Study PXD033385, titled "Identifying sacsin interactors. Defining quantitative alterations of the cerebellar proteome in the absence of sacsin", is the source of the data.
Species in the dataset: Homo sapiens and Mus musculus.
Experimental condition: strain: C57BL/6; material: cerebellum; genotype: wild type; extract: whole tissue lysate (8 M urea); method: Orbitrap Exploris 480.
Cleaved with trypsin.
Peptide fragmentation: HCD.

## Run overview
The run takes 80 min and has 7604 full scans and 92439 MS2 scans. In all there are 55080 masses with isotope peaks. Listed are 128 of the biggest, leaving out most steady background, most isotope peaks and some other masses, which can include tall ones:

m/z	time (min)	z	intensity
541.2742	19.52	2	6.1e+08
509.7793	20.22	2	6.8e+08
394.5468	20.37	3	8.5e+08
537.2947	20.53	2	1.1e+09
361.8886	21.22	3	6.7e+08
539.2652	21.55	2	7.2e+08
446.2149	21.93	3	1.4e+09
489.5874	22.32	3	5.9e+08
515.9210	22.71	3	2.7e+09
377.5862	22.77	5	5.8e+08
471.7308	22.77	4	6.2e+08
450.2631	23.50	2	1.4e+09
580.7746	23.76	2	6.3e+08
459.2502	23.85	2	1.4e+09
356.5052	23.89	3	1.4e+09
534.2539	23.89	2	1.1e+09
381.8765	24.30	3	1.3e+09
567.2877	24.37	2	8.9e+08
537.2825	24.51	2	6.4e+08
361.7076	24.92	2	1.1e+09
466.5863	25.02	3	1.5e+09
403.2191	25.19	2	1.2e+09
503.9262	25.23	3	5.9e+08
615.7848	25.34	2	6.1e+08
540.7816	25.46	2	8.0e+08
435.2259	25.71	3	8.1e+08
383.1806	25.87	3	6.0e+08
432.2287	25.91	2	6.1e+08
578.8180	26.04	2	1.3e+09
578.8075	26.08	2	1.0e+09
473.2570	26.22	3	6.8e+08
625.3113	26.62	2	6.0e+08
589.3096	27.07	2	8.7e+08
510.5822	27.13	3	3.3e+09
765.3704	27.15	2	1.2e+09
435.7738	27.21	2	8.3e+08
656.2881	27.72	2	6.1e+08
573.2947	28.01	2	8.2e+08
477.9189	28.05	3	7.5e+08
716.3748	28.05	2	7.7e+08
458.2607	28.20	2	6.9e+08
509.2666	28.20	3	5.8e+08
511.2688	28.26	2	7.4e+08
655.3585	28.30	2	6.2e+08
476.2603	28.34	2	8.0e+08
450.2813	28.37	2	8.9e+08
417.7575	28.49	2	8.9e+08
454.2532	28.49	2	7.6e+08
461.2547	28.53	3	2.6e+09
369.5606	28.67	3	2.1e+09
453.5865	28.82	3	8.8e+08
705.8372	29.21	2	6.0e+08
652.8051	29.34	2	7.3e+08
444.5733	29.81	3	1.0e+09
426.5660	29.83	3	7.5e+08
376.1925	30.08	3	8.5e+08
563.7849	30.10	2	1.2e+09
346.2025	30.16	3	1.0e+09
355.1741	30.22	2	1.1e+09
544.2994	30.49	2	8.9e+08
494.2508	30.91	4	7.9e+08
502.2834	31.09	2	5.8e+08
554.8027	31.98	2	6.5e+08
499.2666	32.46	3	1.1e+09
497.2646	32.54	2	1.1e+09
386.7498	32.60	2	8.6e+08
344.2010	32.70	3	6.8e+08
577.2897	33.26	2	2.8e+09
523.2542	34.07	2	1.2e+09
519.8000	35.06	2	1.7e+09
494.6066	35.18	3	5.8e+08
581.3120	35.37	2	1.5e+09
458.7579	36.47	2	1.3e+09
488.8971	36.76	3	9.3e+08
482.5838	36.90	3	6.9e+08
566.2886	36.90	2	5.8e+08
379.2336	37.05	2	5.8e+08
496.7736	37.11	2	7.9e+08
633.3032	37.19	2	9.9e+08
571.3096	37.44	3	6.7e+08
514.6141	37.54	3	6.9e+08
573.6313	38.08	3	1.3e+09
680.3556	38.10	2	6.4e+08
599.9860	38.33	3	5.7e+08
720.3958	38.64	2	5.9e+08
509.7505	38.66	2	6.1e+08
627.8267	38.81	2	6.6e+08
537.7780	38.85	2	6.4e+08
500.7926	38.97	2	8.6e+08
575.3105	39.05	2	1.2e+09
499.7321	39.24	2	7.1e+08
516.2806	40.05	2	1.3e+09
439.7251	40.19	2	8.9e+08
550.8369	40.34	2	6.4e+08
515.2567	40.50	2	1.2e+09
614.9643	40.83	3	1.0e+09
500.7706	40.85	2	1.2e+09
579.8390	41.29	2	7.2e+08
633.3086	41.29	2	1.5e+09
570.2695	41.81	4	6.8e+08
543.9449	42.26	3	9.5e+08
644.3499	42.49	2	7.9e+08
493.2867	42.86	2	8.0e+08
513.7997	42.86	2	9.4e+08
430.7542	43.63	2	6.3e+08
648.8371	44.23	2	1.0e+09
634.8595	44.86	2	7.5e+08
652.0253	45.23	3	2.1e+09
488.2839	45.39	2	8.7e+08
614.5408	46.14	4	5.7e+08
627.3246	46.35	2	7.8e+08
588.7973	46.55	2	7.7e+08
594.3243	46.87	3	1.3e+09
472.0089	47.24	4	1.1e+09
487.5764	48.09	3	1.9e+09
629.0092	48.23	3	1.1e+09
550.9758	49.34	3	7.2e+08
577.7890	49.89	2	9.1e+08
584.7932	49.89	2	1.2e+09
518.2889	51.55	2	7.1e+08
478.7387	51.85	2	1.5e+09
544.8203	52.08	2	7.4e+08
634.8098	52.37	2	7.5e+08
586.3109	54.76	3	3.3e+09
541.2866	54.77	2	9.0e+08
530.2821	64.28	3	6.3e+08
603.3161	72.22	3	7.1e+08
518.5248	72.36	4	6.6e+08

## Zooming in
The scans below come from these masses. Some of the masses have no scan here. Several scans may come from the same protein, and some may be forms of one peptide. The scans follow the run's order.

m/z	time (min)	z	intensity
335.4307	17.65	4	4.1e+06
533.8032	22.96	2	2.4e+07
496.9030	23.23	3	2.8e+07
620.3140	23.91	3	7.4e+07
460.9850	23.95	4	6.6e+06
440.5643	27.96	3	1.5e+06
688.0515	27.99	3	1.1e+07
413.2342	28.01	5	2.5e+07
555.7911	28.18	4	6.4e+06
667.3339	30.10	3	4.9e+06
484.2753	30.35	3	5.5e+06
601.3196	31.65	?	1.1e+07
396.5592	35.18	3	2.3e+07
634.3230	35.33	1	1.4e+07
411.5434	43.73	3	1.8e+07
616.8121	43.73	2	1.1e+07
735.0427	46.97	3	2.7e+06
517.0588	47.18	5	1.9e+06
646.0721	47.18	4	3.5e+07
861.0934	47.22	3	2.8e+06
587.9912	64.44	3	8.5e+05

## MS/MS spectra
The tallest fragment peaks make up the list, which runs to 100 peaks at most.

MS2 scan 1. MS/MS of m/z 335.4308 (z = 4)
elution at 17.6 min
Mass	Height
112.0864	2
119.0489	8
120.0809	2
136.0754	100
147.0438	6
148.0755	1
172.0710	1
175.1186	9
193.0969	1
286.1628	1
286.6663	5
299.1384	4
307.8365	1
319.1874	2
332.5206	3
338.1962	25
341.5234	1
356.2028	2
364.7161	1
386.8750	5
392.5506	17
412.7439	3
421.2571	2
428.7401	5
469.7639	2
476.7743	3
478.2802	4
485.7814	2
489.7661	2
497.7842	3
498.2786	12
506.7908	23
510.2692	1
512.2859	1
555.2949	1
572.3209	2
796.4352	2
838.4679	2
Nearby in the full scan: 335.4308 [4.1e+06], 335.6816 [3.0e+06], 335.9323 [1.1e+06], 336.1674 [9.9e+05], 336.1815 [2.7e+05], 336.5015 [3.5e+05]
Peak labels:
mz,ion
175.1186,y1
572.3209,y5
286.6663,y5(2+)
364.7161,y6(2+)
421.2571,y7(2+)
478.2802,y8(2+)
319.1874,y8(3+)
506.7908,y9(2+)
338.1962,y9(3+)
392.5506,y10(3+)
555.2949,y5-17
356.2028,y6-17(2+)
412.7439,y7-17(2+)
469.7639,y8-17(2+)
497.7842,y9-18(2+)
498.2786,y9-17(2+)
299.1384,a2
172.0710,int GN
112.0864,imm(R-17)
136.0754,imm(Y)
Peptide call: YYGNIRPSGRR
P(correct): 0.99

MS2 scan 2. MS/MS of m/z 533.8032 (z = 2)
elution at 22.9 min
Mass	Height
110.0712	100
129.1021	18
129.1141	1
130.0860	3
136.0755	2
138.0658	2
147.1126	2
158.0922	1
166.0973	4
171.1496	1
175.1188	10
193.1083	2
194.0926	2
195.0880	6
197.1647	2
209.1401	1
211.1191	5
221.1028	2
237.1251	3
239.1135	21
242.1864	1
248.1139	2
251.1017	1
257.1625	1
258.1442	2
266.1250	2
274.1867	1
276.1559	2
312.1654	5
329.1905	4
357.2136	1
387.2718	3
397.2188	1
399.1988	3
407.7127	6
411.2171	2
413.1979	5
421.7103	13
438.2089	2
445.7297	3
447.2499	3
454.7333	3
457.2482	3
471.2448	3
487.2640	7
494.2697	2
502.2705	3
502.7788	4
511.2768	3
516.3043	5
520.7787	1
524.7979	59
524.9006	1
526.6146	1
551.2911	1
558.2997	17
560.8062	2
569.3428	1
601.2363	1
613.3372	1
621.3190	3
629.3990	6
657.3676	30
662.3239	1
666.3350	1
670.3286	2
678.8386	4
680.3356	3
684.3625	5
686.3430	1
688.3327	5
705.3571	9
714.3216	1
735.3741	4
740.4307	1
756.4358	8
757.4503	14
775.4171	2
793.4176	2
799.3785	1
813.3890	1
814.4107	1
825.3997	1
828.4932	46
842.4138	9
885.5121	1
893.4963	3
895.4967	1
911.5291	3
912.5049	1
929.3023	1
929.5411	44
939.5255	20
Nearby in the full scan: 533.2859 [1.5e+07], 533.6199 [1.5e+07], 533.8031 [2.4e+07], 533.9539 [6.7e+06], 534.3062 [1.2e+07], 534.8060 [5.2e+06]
Peak labels:
mz,ion
175.1188,y1
274.1867,y2
387.2718,y3
629.3990,y5
757.4503,y6
828.4932,y7
929.5411,y8
239.1135,b2
438.2089,b4
551.2911,b5
680.3356,b6
793.4176,b7
397.2188,b7(2+)
158.0922,y1-17
257.1625,y2-17
740.4307,y6-17
911.5291,y8-18
912.5049,y8-17
221.1028,b2-18
662.3239,b6-18
775.4171,b7-18
211.1191,a2
524.7979,precursor-18(2+)
110.0712,imm(H)
129.1141,imm(R)
Peptide call: HTAQIEIVR
P(correct): 0.99

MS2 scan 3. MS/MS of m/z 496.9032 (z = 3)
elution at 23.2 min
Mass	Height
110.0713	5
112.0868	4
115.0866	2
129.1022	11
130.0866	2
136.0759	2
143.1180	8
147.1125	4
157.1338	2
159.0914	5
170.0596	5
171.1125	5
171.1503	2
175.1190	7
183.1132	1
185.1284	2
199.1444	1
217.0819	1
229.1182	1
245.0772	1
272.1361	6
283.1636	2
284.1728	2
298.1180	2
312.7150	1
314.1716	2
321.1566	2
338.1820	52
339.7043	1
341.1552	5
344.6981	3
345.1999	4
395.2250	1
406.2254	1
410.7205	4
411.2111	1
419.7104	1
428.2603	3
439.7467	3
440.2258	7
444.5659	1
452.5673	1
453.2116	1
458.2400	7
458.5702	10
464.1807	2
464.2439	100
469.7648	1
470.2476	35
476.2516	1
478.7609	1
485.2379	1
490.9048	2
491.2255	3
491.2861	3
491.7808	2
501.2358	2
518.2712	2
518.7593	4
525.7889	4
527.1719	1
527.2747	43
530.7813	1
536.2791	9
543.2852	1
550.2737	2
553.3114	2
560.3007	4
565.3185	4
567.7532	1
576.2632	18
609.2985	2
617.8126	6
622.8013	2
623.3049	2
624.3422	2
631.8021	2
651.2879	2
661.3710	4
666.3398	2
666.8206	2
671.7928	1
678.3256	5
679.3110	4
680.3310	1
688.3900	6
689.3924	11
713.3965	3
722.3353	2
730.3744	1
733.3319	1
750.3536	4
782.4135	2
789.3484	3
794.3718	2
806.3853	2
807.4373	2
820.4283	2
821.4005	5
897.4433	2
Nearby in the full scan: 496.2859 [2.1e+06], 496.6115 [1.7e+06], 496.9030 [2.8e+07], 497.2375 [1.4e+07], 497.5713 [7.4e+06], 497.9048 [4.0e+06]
Peak labels:
mz,ion
175.1190,y1
338.1820,y2
453.2116,y3
609.2985,y4
419.7104,y7(2+)
476.2516,y8(2+)
525.7889,y9(2+)
272.1361,b2
651.2879,b5
722.3353,b6
518.7593,b9(2+)
576.2632,b10(2+)
321.1566,y2-17
678.3256,y5-18
679.3110,y5-17
750.3536,y6-17
821.4005,y7-17
560.3007,y10-98(2+)
617.8126,y11-98(2+)
341.1552,b3-98
440.2258,b4-98
553.3114,b5-98
624.3422,b6-98
782.4135,b8-98
469.7648,b9-98(2+)
527.2747,b10-98(2+)
567.7532,b10-17(2+)
464.2439,precursor-98(3+)
490.9048,precursor-18(3+)
491.2255,precursor-17(3+)
157.1338,int LA-28
185.1284,int LA
112.0868,imm(R-17)
136.0759,imm(Y)
Peptide call: RDS[Phospho]VLAASRDYR
P(correct): 0.99

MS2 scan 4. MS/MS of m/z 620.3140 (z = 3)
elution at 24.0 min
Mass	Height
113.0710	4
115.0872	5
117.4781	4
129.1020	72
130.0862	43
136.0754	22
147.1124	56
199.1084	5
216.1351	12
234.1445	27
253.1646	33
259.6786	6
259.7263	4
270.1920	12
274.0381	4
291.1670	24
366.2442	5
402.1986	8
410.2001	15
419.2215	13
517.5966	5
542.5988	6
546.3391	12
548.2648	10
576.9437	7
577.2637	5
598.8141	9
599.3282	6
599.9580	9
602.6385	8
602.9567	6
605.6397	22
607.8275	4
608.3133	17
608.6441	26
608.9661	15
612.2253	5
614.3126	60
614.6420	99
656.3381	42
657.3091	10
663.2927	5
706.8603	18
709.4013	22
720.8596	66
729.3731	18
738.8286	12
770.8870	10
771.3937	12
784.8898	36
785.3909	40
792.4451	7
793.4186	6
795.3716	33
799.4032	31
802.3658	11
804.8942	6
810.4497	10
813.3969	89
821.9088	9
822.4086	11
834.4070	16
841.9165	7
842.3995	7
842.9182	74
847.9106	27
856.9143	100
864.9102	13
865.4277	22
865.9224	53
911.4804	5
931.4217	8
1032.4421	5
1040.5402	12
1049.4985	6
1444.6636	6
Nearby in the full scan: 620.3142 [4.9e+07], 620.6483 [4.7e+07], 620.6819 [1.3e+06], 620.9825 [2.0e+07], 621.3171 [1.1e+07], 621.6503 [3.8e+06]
Peak labels:
mz,ion
147.1124,y1
234.1445,y2
291.1670,y3
419.2215,y4
548.2648,y5
663.2927,y6
410.2001,y7(2+)
738.8286,y12(2+)
795.3716,y13(2+)
270.1920,b2
546.3391,b4
709.4013,b5
810.4497,b6
1040.5402,b8
656.3381,b10(2+)
720.8596,b11(2+)
784.8898,b12(2+)
813.3969,b13(2+)
856.9143,b14(2+)
129.1020,y1-18
130.0862,y1-17
216.1351,y2-18
402.1986,y4-17
802.3658,y7-17
864.9102,y14-17(2+)
253.1646,b2-17
792.4451,b6-18
793.4186,b6-17
847.9106,b14-18(2+)
614.3126,precursor-18(3+)
614.6420,precursor-17(3+)
136.0754,imm(Y)
785.3909,b12(2+) M+1
Peptide call: LRIYYTTERDEQGSK
P(correct): 0.99

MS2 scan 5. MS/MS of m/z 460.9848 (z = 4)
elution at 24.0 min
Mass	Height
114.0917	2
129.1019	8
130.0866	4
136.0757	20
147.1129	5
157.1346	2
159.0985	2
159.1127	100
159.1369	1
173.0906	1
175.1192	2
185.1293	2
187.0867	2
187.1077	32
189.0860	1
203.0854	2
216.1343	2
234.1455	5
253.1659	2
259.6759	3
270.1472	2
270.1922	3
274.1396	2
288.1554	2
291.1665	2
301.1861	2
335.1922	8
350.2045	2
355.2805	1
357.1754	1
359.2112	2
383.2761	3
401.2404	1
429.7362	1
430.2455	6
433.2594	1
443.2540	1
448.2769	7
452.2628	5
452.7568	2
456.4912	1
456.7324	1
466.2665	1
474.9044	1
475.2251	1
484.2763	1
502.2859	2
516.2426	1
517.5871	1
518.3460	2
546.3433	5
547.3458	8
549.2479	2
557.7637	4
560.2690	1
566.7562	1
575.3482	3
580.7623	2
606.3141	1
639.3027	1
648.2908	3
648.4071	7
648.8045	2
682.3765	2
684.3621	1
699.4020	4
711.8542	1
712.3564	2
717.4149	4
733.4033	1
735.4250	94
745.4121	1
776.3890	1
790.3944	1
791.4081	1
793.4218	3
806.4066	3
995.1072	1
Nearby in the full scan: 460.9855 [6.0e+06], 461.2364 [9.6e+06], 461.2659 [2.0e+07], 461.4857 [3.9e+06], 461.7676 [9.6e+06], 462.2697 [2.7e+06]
Peak labels:
mz,ion
147.1129,y1
234.1455,y2
291.1665,y3
516.2426,y9(2+)
566.7562,y10(2+)
648.2908,y11(2+)
270.1922,b2
383.2761,b3
546.3433,b4
711.8542,b11(2+)
474.9044,b11(3+)
517.5871,b12(3+)
129.1019,y1-18
130.0866,y1-17
216.1343,y2-18
274.1396,y3-17
557.7637,y10-18(2+)
253.1659,b2-17
793.4218,b6-17
355.2805,a3
518.3460,a4
456.7324,precursor-17(4+)
136.0757,imm(Y)
712.3564,b11(2+) M+1
Peptide call: LRIYYTT[Dehydrated]ERDEQGSK
P(correct): 0.35
Not ruled out: LRIYYTTERD[Dehydrated]EQGSK (confidence 0.15); LRIYYTTE[Dehydrated]RDEQGSK (confidence 0.10); LRIYYTTERDE[Dehydrated]QGSK (confidence 0.10)

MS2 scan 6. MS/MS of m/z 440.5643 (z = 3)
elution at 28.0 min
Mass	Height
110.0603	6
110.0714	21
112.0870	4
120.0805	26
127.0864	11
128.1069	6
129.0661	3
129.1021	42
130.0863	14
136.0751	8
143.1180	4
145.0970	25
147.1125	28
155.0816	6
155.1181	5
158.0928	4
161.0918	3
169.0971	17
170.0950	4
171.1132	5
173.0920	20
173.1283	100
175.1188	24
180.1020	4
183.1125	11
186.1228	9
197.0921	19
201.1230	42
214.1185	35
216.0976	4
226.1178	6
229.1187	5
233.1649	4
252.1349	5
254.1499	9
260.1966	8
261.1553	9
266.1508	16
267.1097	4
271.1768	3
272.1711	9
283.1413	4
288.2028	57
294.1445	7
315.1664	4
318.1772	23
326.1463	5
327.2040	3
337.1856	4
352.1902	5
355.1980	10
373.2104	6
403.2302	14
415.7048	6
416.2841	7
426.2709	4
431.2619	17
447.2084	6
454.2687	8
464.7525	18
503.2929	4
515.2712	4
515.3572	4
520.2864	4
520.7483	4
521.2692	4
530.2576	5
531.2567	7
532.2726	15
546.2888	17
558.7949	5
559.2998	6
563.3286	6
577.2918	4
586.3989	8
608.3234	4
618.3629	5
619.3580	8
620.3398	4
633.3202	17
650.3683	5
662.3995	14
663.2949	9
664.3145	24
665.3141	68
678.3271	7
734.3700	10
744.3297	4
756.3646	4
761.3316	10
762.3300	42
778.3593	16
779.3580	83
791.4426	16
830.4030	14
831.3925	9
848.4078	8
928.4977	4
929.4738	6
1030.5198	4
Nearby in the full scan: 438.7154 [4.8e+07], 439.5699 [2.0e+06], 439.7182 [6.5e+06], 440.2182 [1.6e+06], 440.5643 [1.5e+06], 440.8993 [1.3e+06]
Peak labels:
mz,ion
147.1125,y1
261.1553,y2
318.1772,y3
431.2619,y4
546.2888,y5
633.3202,y6
734.3700,y7
848.4078,y8
173.0920,b2
373.2104,b4
129.1021,y1-18
130.0863,y1-17
830.4030,y8-18
831.3925,y8-17
415.7048,y8-18(2+)
929.4738,y9-18
1030.5198,y10-18
155.0816,b2-18
254.1499,b3-18
355.1980,b4-18
454.2687,b5-18
145.0970,a2
315.1664,int TVN
Peptide call: ATVTVNTSDLGNK
P(correct): 0.99

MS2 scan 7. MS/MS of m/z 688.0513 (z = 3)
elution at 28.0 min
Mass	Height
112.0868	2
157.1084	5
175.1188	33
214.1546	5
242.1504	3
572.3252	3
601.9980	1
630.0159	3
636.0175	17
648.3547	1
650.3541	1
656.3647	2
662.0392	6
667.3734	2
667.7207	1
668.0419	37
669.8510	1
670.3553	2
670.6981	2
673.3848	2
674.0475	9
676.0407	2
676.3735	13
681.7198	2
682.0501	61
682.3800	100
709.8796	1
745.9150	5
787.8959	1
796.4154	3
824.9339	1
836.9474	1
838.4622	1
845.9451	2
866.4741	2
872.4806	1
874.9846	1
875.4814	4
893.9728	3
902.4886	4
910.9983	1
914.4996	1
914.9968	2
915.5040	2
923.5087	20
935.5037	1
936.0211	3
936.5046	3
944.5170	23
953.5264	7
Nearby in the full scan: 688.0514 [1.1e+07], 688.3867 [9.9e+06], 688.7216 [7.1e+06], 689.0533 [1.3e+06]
Peak labels:
mz,ion
175.1188,y1
572.3252,y5
669.8510,y11(2+)
910.9983,y15(2+)
242.1504,b2
745.9150,b12(2+)
866.4741,b15(2+)
944.5170,b16(2+)
157.1084,y1-18
796.4154,y13-17(2+)
845.9451,y14-17(2+)
902.4886,y15-17(2+)
935.5037,b16-18(2+)
214.1546,a2
682.0501,precursor-18(3+)
682.3800,precursor-17(3+)
112.0868,imm(R-17)
670.3553,y11(2+) M+1
Peptide call: QILVNRYYGNIRPSGRR
P(correct): 0.90

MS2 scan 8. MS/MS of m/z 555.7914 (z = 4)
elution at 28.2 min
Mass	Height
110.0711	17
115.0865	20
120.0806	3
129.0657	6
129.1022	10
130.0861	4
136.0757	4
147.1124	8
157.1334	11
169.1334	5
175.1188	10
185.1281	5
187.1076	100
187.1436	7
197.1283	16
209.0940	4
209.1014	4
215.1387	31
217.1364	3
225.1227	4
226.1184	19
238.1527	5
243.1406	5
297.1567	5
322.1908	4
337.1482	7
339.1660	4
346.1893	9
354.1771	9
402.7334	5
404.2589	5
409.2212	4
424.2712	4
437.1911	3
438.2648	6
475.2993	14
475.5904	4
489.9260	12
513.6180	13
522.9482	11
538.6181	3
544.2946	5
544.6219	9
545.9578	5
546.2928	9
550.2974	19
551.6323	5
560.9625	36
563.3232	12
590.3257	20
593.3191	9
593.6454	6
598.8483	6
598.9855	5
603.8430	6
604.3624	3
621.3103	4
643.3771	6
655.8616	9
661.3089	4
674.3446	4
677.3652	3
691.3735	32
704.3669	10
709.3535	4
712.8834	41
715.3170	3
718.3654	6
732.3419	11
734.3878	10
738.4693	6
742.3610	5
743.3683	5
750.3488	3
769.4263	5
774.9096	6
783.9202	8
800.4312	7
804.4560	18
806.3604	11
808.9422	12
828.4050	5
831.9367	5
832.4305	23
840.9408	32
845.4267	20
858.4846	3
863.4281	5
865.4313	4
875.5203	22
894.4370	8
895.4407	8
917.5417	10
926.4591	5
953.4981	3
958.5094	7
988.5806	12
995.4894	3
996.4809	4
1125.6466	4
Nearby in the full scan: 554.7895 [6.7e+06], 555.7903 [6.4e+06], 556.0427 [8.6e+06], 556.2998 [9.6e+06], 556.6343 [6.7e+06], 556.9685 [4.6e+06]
Peak labels:
mz,ion
187.1076,y2
738.4693,b7
875.5203,b8
438.2648,b8(2+)
603.8430,b11(2+)
677.3652,b12(2+)
734.3878,b13(2+)
489.9260,b13(3+)
783.9202,b14(2+)
522.9482,b14(3+)
840.9408,b15(2+)
560.9625,b15(3+)
593.3191,b16(3+)
953.4981,b17(2+)
297.1567,y3-18
774.9096,b14-18(2+)
831.9367,b15-18(2+)
832.4305,b15-17(2+)
354.1771,int PQQ
110.0711,imm(H)
Peptide call: QRIGLLGHPPHM[Oxidation]NVNPQQPA
P(correct): 0.99

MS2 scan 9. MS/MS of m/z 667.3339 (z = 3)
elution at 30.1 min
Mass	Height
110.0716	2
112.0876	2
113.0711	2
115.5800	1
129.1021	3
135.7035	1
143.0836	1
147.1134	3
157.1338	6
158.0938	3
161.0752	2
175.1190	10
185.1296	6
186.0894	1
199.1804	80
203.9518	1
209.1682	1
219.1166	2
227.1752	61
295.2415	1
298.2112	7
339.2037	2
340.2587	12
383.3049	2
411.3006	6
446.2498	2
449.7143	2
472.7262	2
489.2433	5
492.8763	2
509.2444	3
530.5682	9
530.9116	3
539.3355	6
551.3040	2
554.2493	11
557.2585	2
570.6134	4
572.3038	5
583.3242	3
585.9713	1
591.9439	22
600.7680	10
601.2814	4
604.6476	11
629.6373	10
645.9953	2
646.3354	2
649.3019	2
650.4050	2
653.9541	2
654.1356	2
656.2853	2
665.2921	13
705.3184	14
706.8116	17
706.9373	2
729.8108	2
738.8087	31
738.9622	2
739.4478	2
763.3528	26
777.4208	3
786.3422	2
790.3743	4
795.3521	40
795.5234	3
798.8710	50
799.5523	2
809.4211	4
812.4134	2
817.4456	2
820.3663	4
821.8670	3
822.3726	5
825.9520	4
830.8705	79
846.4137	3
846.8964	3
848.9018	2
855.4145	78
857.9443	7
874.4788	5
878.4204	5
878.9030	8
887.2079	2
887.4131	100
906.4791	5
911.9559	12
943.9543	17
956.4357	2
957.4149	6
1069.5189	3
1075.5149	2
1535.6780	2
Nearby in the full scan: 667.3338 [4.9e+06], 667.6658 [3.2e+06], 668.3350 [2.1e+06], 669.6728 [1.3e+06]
Peak labels:
mz,ion
175.1190,y1
489.2433,y4
705.3184,y6
557.2585,y9(2+)
600.7680,y10(2+)
665.2921,y11(2+)
738.8087,y12(2+)
795.3521,y13(2+)
830.8705,y14(2+)
554.2493,y14(3+)
887.4131,y15(2+)
591.9439,y15(3+)
943.9543,y16(2+)
629.6373,y16(3+)
227.1752,b2
340.2587,b3
411.3006,b4
158.0938,y1-17
656.2853,y11-18(2+)
706.8116,y12-64(2+)
729.8108,y12-18(2+)
763.3528,y13-64(2+)
786.3422,y13-18(2+)
798.8710,y14-64(2+)
821.8670,y14-18(2+)
855.4145,y15-64(2+)
878.9030,y15-17(2+)
911.9559,y16-64(2+)
209.1682,b2-18
199.1804,a2
383.3049,a4
157.1338,int LA-28
185.1296,int LA
298.2112,int LLA
110.0716,imm(H)
112.0876,imm(R-17)
822.3726,y14-18(2+) M+1
Peptide call: LLLAIM[Oxidation]ESRHDSENAER
P(correct): 0.70
Not ruled out: LLLALM[Oxidation]ESRHDSENAER (confidence 0.30)

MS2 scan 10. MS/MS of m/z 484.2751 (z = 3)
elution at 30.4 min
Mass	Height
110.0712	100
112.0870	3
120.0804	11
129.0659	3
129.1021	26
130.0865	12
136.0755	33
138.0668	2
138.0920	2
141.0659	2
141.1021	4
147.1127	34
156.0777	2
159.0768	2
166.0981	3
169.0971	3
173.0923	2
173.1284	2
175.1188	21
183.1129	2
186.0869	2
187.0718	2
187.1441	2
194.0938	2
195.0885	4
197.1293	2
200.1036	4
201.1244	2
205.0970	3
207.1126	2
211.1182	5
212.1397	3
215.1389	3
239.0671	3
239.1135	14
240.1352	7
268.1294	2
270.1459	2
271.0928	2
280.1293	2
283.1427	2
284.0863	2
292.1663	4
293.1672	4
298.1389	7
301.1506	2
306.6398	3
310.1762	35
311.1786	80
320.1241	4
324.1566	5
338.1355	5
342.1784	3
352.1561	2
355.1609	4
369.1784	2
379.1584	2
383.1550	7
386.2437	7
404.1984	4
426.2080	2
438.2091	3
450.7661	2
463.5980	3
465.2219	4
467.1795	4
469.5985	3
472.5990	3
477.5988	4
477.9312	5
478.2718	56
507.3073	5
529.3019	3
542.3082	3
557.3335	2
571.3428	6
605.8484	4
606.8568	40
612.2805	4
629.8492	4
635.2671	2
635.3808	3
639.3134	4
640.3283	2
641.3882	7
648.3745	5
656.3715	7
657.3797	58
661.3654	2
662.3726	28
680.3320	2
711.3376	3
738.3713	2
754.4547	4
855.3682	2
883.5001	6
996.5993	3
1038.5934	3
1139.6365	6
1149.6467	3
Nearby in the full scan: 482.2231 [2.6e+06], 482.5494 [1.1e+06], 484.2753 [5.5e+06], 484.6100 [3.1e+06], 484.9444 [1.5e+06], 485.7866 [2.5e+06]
Against scan 2, this peptide measures about 384.21 Da heavier. The peaks in common include scan 2's b2, b4, b6 and y1.
Peak labels:
mz,ion
175.1188,y1
386.2437,y6(2+)
450.7661,y7(2+)
507.3073,y8(2+)
571.3428,y9(2+)
606.8568,y10(2+)
657.3797,y11(2+)
239.1135,b2
438.2091,b4
680.3320,b6
542.3082,y4-17
754.4547,y6-17
883.5001,y7-17
648.3745,y11-18(2+)
629.8492,b11-18(2+)
211.1182,a2
478.2718,precursor-18(3+)
173.0923,int TA
200.1036,int AQ
301.1506,int TAQ
110.0712,imm(H)
112.0870,imm(R-17)
Peptide call: HTAQIEIVRLDR
P(correct): 0.99

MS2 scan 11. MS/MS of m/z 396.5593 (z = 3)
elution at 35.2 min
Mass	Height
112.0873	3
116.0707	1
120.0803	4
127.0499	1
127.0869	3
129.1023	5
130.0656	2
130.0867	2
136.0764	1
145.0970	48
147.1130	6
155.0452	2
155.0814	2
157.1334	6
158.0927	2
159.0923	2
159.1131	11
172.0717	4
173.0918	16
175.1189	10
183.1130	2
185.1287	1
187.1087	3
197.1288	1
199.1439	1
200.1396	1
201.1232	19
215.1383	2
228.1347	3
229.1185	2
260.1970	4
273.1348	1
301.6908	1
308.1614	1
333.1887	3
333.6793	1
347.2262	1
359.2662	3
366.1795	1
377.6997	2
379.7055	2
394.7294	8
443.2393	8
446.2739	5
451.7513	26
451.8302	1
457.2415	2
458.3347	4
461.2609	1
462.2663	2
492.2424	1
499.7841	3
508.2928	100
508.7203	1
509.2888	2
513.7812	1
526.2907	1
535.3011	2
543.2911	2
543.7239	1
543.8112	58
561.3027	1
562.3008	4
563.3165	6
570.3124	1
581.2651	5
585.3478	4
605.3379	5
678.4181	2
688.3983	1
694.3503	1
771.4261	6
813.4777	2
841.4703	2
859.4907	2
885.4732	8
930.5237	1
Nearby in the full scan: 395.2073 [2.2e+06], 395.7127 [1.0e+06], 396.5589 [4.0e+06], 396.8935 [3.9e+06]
Peak labels:
mz,ion
175.1189,y1
333.1887,y3
446.2739,y4
301.6908,y5(2+)
394.7294,y6(2+)
451.7513,y7(2+)
508.2928,y8(2+)
543.8112,y9(2+)
173.0918,b2
158.0927,y1-17
585.3478,y5-17
771.4261,y6-17
885.4732,y7-17
443.2393,y7-17(2+)
499.7841,y8-17(2+)
535.3011,y9-17(2+)
155.0814,b2-18
145.0970,a2
157.1334,int AL-28
183.1130,int LS-18
185.1287,int AL
200.1396,int LN-28
201.1232,int LS
228.1347,int LN
570.3124,int LNWR
112.0873,imm(R-17)
159.0923,imm(W)
Peptide call: TALNWRLSAR
P(correct): 0.99

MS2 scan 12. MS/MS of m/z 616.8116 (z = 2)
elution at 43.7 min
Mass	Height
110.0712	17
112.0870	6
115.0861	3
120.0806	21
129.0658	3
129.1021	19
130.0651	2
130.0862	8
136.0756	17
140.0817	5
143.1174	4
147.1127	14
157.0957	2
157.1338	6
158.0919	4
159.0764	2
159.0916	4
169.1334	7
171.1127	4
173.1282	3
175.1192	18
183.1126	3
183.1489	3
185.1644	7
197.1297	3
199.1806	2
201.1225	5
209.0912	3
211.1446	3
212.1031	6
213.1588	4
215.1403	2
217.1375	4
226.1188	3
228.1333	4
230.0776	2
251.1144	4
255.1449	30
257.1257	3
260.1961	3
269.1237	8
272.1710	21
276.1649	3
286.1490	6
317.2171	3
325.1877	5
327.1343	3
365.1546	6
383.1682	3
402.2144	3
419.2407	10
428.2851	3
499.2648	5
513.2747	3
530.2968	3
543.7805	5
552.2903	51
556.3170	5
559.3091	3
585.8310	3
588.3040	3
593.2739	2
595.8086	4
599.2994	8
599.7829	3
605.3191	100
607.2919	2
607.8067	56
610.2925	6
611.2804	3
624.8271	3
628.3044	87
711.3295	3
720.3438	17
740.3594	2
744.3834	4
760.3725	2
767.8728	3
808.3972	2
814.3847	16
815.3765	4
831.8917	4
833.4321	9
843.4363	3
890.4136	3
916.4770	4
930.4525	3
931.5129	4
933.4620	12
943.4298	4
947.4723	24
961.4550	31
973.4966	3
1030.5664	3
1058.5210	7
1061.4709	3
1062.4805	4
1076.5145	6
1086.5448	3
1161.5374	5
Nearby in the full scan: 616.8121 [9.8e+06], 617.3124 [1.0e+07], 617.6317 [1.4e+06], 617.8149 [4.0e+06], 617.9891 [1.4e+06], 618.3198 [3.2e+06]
Peak labels:
mz,ion
175.1192,y1
272.1710,y2
419.2407,y3
605.3191,y4
720.3438,y5
833.4321,y6
947.4723,y7
552.2903,y8(2+)
286.1490,b2
513.2747,b4
628.3044,b5
814.3847,b6
961.4550,b7
158.0919,y1-17
255.1449,y2-17
402.2144,y3-17
930.4525,y7-17
1086.5448,y8-17
543.7805,y8-17(2+)
269.1237,b2-17
383.1682,b3-17
610.2925,b5-18
611.2804,b5-17
943.4298,b7-18
933.4620,a7
607.8067,precursor-18(2+)
228.1333,int NL
499.2648,int RNLD
112.0870,imm(R-17)
120.0806,imm(F)
159.0916,imm(W)
Peptide call: ERNLDWFPR
P(correct): 0.99

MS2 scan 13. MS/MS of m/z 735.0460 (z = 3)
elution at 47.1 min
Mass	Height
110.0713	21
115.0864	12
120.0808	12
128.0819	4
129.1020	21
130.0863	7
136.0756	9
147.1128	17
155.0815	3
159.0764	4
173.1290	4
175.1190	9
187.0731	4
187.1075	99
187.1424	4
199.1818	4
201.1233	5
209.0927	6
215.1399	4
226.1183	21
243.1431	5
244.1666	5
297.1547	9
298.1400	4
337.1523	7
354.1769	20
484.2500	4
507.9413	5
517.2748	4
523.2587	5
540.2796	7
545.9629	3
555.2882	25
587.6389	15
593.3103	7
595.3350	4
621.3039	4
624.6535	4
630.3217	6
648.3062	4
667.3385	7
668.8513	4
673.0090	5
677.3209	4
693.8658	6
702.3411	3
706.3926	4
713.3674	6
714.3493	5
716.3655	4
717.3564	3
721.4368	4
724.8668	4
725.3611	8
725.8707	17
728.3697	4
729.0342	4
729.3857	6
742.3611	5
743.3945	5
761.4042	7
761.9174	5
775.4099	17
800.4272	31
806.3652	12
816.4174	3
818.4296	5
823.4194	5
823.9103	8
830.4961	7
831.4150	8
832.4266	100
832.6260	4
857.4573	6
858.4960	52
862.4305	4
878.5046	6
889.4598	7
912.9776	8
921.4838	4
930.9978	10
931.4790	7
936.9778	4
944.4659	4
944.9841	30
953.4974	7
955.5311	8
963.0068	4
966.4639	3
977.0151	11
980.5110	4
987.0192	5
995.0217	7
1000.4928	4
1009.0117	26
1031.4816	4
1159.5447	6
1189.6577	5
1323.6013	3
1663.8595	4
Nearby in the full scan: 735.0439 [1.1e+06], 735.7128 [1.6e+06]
Relative to scan 8, the neutral mass is about 17.02 Da lighter. Shared peaks include that scan's y2. Shifted by that mass, divided by the ion's charge: that scan's b7 to 721.4368, b8 to 858.4960, b11(2+) to 595.3350, b12(2+) to 668.8513, b13(2+) to 725.8707.
Peak labels:
mz,ion
187.1075,y2
540.2796,y5
721.4368,b7
858.4960,b8
1189.6577,b11
595.3350,b11(2+)
668.8513,b12(2+)
725.8707,b13(2+)
775.4099,b14(2+)
1663.8595,b15
832.4266,b15(2+)
944.9841,b17(2+)
1009.0117,b18(2+)
297.1547,y3-18
298.1400,y3-17
523.2587,y5-17
717.3564,b13-17(2+)
823.4194,b15-18(2+)
823.9103,b15-17(2+)
1000.4928,b18-17(2+)
830.4961,a8
729.0342,precursor-18(3+)
226.1183,int PQ
354.1769,int PQQ
110.0713,imm(H)
Peptide call: [Gln->pyro-Glu]-QRIGLLGHPPHM[Oxidation]NVNPQQPA
P(correct): 0.99

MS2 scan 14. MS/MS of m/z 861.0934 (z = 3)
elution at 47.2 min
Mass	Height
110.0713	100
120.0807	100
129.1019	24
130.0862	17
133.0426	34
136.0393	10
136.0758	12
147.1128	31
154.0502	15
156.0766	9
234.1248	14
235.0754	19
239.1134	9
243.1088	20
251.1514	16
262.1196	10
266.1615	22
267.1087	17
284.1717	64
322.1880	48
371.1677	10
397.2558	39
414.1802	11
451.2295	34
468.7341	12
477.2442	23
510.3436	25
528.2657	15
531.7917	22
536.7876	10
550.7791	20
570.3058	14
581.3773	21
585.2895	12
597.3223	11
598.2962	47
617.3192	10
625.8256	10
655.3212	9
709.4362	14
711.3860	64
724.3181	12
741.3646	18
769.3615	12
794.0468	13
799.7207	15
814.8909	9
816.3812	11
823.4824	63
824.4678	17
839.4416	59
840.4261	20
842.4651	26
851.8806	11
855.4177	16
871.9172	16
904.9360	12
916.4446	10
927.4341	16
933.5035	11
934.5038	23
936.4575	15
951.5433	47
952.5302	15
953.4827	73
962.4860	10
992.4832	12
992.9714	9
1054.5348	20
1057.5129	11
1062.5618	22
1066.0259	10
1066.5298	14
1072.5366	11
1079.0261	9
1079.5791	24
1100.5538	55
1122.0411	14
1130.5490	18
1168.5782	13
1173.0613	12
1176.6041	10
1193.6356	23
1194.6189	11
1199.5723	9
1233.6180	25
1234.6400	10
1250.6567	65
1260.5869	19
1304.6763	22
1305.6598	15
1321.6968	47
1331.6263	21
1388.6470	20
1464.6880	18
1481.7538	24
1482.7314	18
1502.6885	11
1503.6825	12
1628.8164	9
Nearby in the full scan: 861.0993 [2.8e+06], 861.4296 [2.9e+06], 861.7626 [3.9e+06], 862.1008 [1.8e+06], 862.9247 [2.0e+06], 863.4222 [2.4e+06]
Peak labels:
mz,ion
147.1128,y1
284.1717,y2
397.2558,y3
510.3436,y4
581.3773,y5
709.4362,y6
823.4824,y7
951.5433,y8
1079.5791,y9
1193.6356,y10
597.3223,y10(2+)
1250.6567,y11
625.8256,y11(2+)
1321.6968,y12
1481.7538,y13
741.3646,y13(2+)
1628.8164,y14
814.8909,y14(2+)
871.9172,y15(2+)
992.4832,y17(2+)
1066.0259,y18(2+)
1130.5490,y19(2+)
799.7207,y20(3+)
322.1880,b3
451.2295,b4
598.2962,b5
711.3860,b6
839.4416,b7
953.4827,b8
477.2442,b8(2+)
1100.5538,b9
550.7791,b9(2+)
1260.5869,b10
1331.6263,b11
1388.6470,b12
1502.6885,b13
129.1019,y1-18
130.0862,y1-17
266.1615,y2-18
934.5038,y8-17
1062.5618,y9-17
531.7917,y9-17(2+)
1176.6041,y10-17
1233.6180,y11-17
617.3192,y11-17(2+)
1304.6763,y12-17
1464.6880,y13-17
927.4341,y16-17(2+)
1057.5129,y18-17(2+)
1122.0411,y19-17(2+)
936.4575,b8-17
468.7341,b8-17(2+)
570.3058,a5
855.4177,precursor-17(3+)
234.1248,int NF-28
239.1134,int HE-28
243.1088,int QN
251.1514,int LH
262.1196,int NF
267.1087,int HE
371.1677,int NQQ
414.1802,int HEF
110.0713,imm(H)
120.0807,imm(F)
133.0426,imm(C(cam))
1066.5298,y18(2+) M+1
1503.6825,b13 M+1
Peptide call: LAHEFLQNFC[Carbamidomethyl]AGNQQNQALLHK
P(correct): 0.99

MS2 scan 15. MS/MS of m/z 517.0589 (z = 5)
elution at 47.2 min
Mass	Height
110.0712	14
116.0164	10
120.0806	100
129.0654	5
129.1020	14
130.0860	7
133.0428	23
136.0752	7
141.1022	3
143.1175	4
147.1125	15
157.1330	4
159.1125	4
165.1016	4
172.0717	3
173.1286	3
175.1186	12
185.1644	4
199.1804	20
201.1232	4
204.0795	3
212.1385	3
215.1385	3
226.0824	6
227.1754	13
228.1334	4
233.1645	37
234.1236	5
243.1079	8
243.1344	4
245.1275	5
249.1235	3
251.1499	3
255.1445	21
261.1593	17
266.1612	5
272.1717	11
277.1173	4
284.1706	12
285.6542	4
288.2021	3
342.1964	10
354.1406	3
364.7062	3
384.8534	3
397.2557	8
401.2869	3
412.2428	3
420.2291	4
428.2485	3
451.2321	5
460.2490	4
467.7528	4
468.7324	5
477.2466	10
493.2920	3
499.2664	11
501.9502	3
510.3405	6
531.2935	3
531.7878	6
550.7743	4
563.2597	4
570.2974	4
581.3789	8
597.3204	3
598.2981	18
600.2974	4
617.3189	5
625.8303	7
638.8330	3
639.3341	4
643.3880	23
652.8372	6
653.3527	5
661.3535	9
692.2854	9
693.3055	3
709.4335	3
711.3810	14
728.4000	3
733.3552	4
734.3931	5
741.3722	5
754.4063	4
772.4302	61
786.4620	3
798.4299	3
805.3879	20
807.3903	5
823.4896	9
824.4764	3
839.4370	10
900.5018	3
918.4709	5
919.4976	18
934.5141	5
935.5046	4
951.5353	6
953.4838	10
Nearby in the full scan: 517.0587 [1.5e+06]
Same neutral mass as scan 14, at another charge and at about the same time. Shared peaks include that scan's y4, y5, y6, y7, y8, y10(2+), y11(2+) and y13(2+).
Peak labels:
mz,ion
147.1125,y1
284.1706,y2
397.2557,y3
510.3405,y4
581.3789,y5
709.4335,y6
823.4896,y7
412.2428,y7(2+)
951.5353,y8
597.3204,y10(2+)
625.8303,y11(2+)
661.3535,y12(2+)
741.3722,y13(2+)
451.2321,b4
598.2981,b5
711.3810,b6
839.4370,b7
420.2291,b7(2+)
953.4838,b8
477.2466,b8(2+)
550.7743,b9(2+)
129.1020,y1-18
130.0860,y1-17
266.1612,y2-18
934.5141,y8-17
467.7528,y8-17(2+)
531.7878,y9-17(2+)
617.3189,y11-17(2+)
652.8372,y12-17(2+)
468.7324,b8-17(2+)
157.1330,a2
243.1079,int AGN
110.0712,imm(H)
120.0806,imm(F)
133.0428,imm(C(cam))
Peptide call: LAHEFLQNFC[Carbamidomethyl]AGNQQNQALLHK
P(correct): 0.99

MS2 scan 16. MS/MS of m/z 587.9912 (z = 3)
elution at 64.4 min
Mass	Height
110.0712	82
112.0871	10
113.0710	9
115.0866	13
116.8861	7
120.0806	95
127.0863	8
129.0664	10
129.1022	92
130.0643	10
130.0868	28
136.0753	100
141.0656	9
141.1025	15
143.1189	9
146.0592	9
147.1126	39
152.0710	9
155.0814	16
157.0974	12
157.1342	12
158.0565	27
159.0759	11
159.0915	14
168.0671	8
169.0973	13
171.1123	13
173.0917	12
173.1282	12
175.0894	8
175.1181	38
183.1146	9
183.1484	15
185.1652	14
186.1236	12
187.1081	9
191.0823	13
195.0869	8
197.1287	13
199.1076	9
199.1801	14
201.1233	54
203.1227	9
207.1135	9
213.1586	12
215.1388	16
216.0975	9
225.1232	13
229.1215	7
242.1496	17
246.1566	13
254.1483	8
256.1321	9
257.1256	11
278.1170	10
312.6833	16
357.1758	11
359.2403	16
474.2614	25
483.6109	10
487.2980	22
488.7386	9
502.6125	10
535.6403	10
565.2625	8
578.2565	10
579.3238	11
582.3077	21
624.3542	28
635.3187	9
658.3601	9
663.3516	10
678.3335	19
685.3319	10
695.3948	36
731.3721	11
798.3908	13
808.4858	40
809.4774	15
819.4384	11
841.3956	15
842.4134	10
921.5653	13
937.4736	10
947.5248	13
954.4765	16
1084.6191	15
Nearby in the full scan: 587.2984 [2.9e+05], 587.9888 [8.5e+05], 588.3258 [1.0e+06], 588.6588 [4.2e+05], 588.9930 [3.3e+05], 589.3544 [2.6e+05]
Peak labels:
mz,ion
175.1181,y1
246.1566,y2
359.2403,y3
487.2980,y4
624.3542,y5
312.6833,y5(2+)
695.3948,y6
808.4858,y7
921.5653,y8
1084.6191,y9
483.6109,y12(3+)
502.6125,y13(3+)
535.6403,y14(3+)
158.0565,b1
257.1256,b2
678.3335,b6
841.3956,b7
954.4765,b8
582.3077,precursor-17(3+)
110.0712,imm(H)
112.0871,imm(R-17)
136.0753,imm(Y)
Peptide call: [Carbamyl]-NVGHNIYILAHQLAR
P(correct): 0.90

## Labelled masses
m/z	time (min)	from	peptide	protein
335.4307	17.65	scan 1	YYGNIRPSGRR	Itpr1
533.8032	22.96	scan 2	HTAQIEIVR	Itpr1 (or a close relative)
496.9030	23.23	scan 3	RDS[Phospho]VLAASRDYR	Itpr1
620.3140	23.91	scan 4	LRIYYTTERDEQGSK	Itpr1
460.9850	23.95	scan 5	LRIYYTT[Dehydrated]ERDEQGSK (only a guess)	Itpr1, if the peptide is right
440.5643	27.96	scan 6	ATVTVNTSDLGNK	Itpr1
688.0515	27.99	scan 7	QILVNRYYGNIRPSGRR	Itpr1
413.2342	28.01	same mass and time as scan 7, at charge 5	QILVNRYYGNIRPSGRR	Itpr1
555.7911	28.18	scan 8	QRIGLLGHPPHM[Oxidation]NVNPQQPA	Itpr1
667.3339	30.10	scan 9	LLLAIM[Oxidation]ESRHDSENAER (I or L uncertain)	Itpr1 (or a close relative)
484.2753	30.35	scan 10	HTAQIEIVRLDR	Itpr1
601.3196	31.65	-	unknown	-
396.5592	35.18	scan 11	TALNWRLSAR	Itpr1
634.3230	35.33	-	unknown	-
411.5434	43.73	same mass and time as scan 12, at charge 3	ERNLDWFPR	Itpr1
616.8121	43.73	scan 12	ERNLDWFPR	Itpr1
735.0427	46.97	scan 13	[Gln->pyro-Glu]-QRIGLLGHPPHM[Oxidation]NVNPQQPA	Itpr1
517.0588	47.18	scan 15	LAHEFLQNFC[Carbamidomethyl]AGNQQNQALLHK	Itpr1
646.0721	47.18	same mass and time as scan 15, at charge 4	LAHEFLQNFC[Carbamidomethyl]AGNQQNQALLHK	Itpr1
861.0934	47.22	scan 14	LAHEFLQNFC[Carbamidomethyl]AGNQQNQALLHK	Itpr1
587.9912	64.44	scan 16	[Carbamyl]-NVGHNIYILAHQLAR	Itpr1

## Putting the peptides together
- Scans 1, 2, 3, 4, 6, 7, 8, 9, 10, 11, 12, 13, 14, 15 and 16: 13 peptides of Inositol 1,4,5-trisphosphate-gated calcium channel ITPR1 (Itpr1, P11881). These scans cover residues 1236-1257, 1572-1581, 1586-1597, 1737-1753, 1872-1884, 2094-2110, 2150-2164, 2191-2202, 2224-2238, 2668-2676 and 2730-2749 of its 2749 residues. 2 of the peptides could also come from a close relative. Scan 5 may belong here too.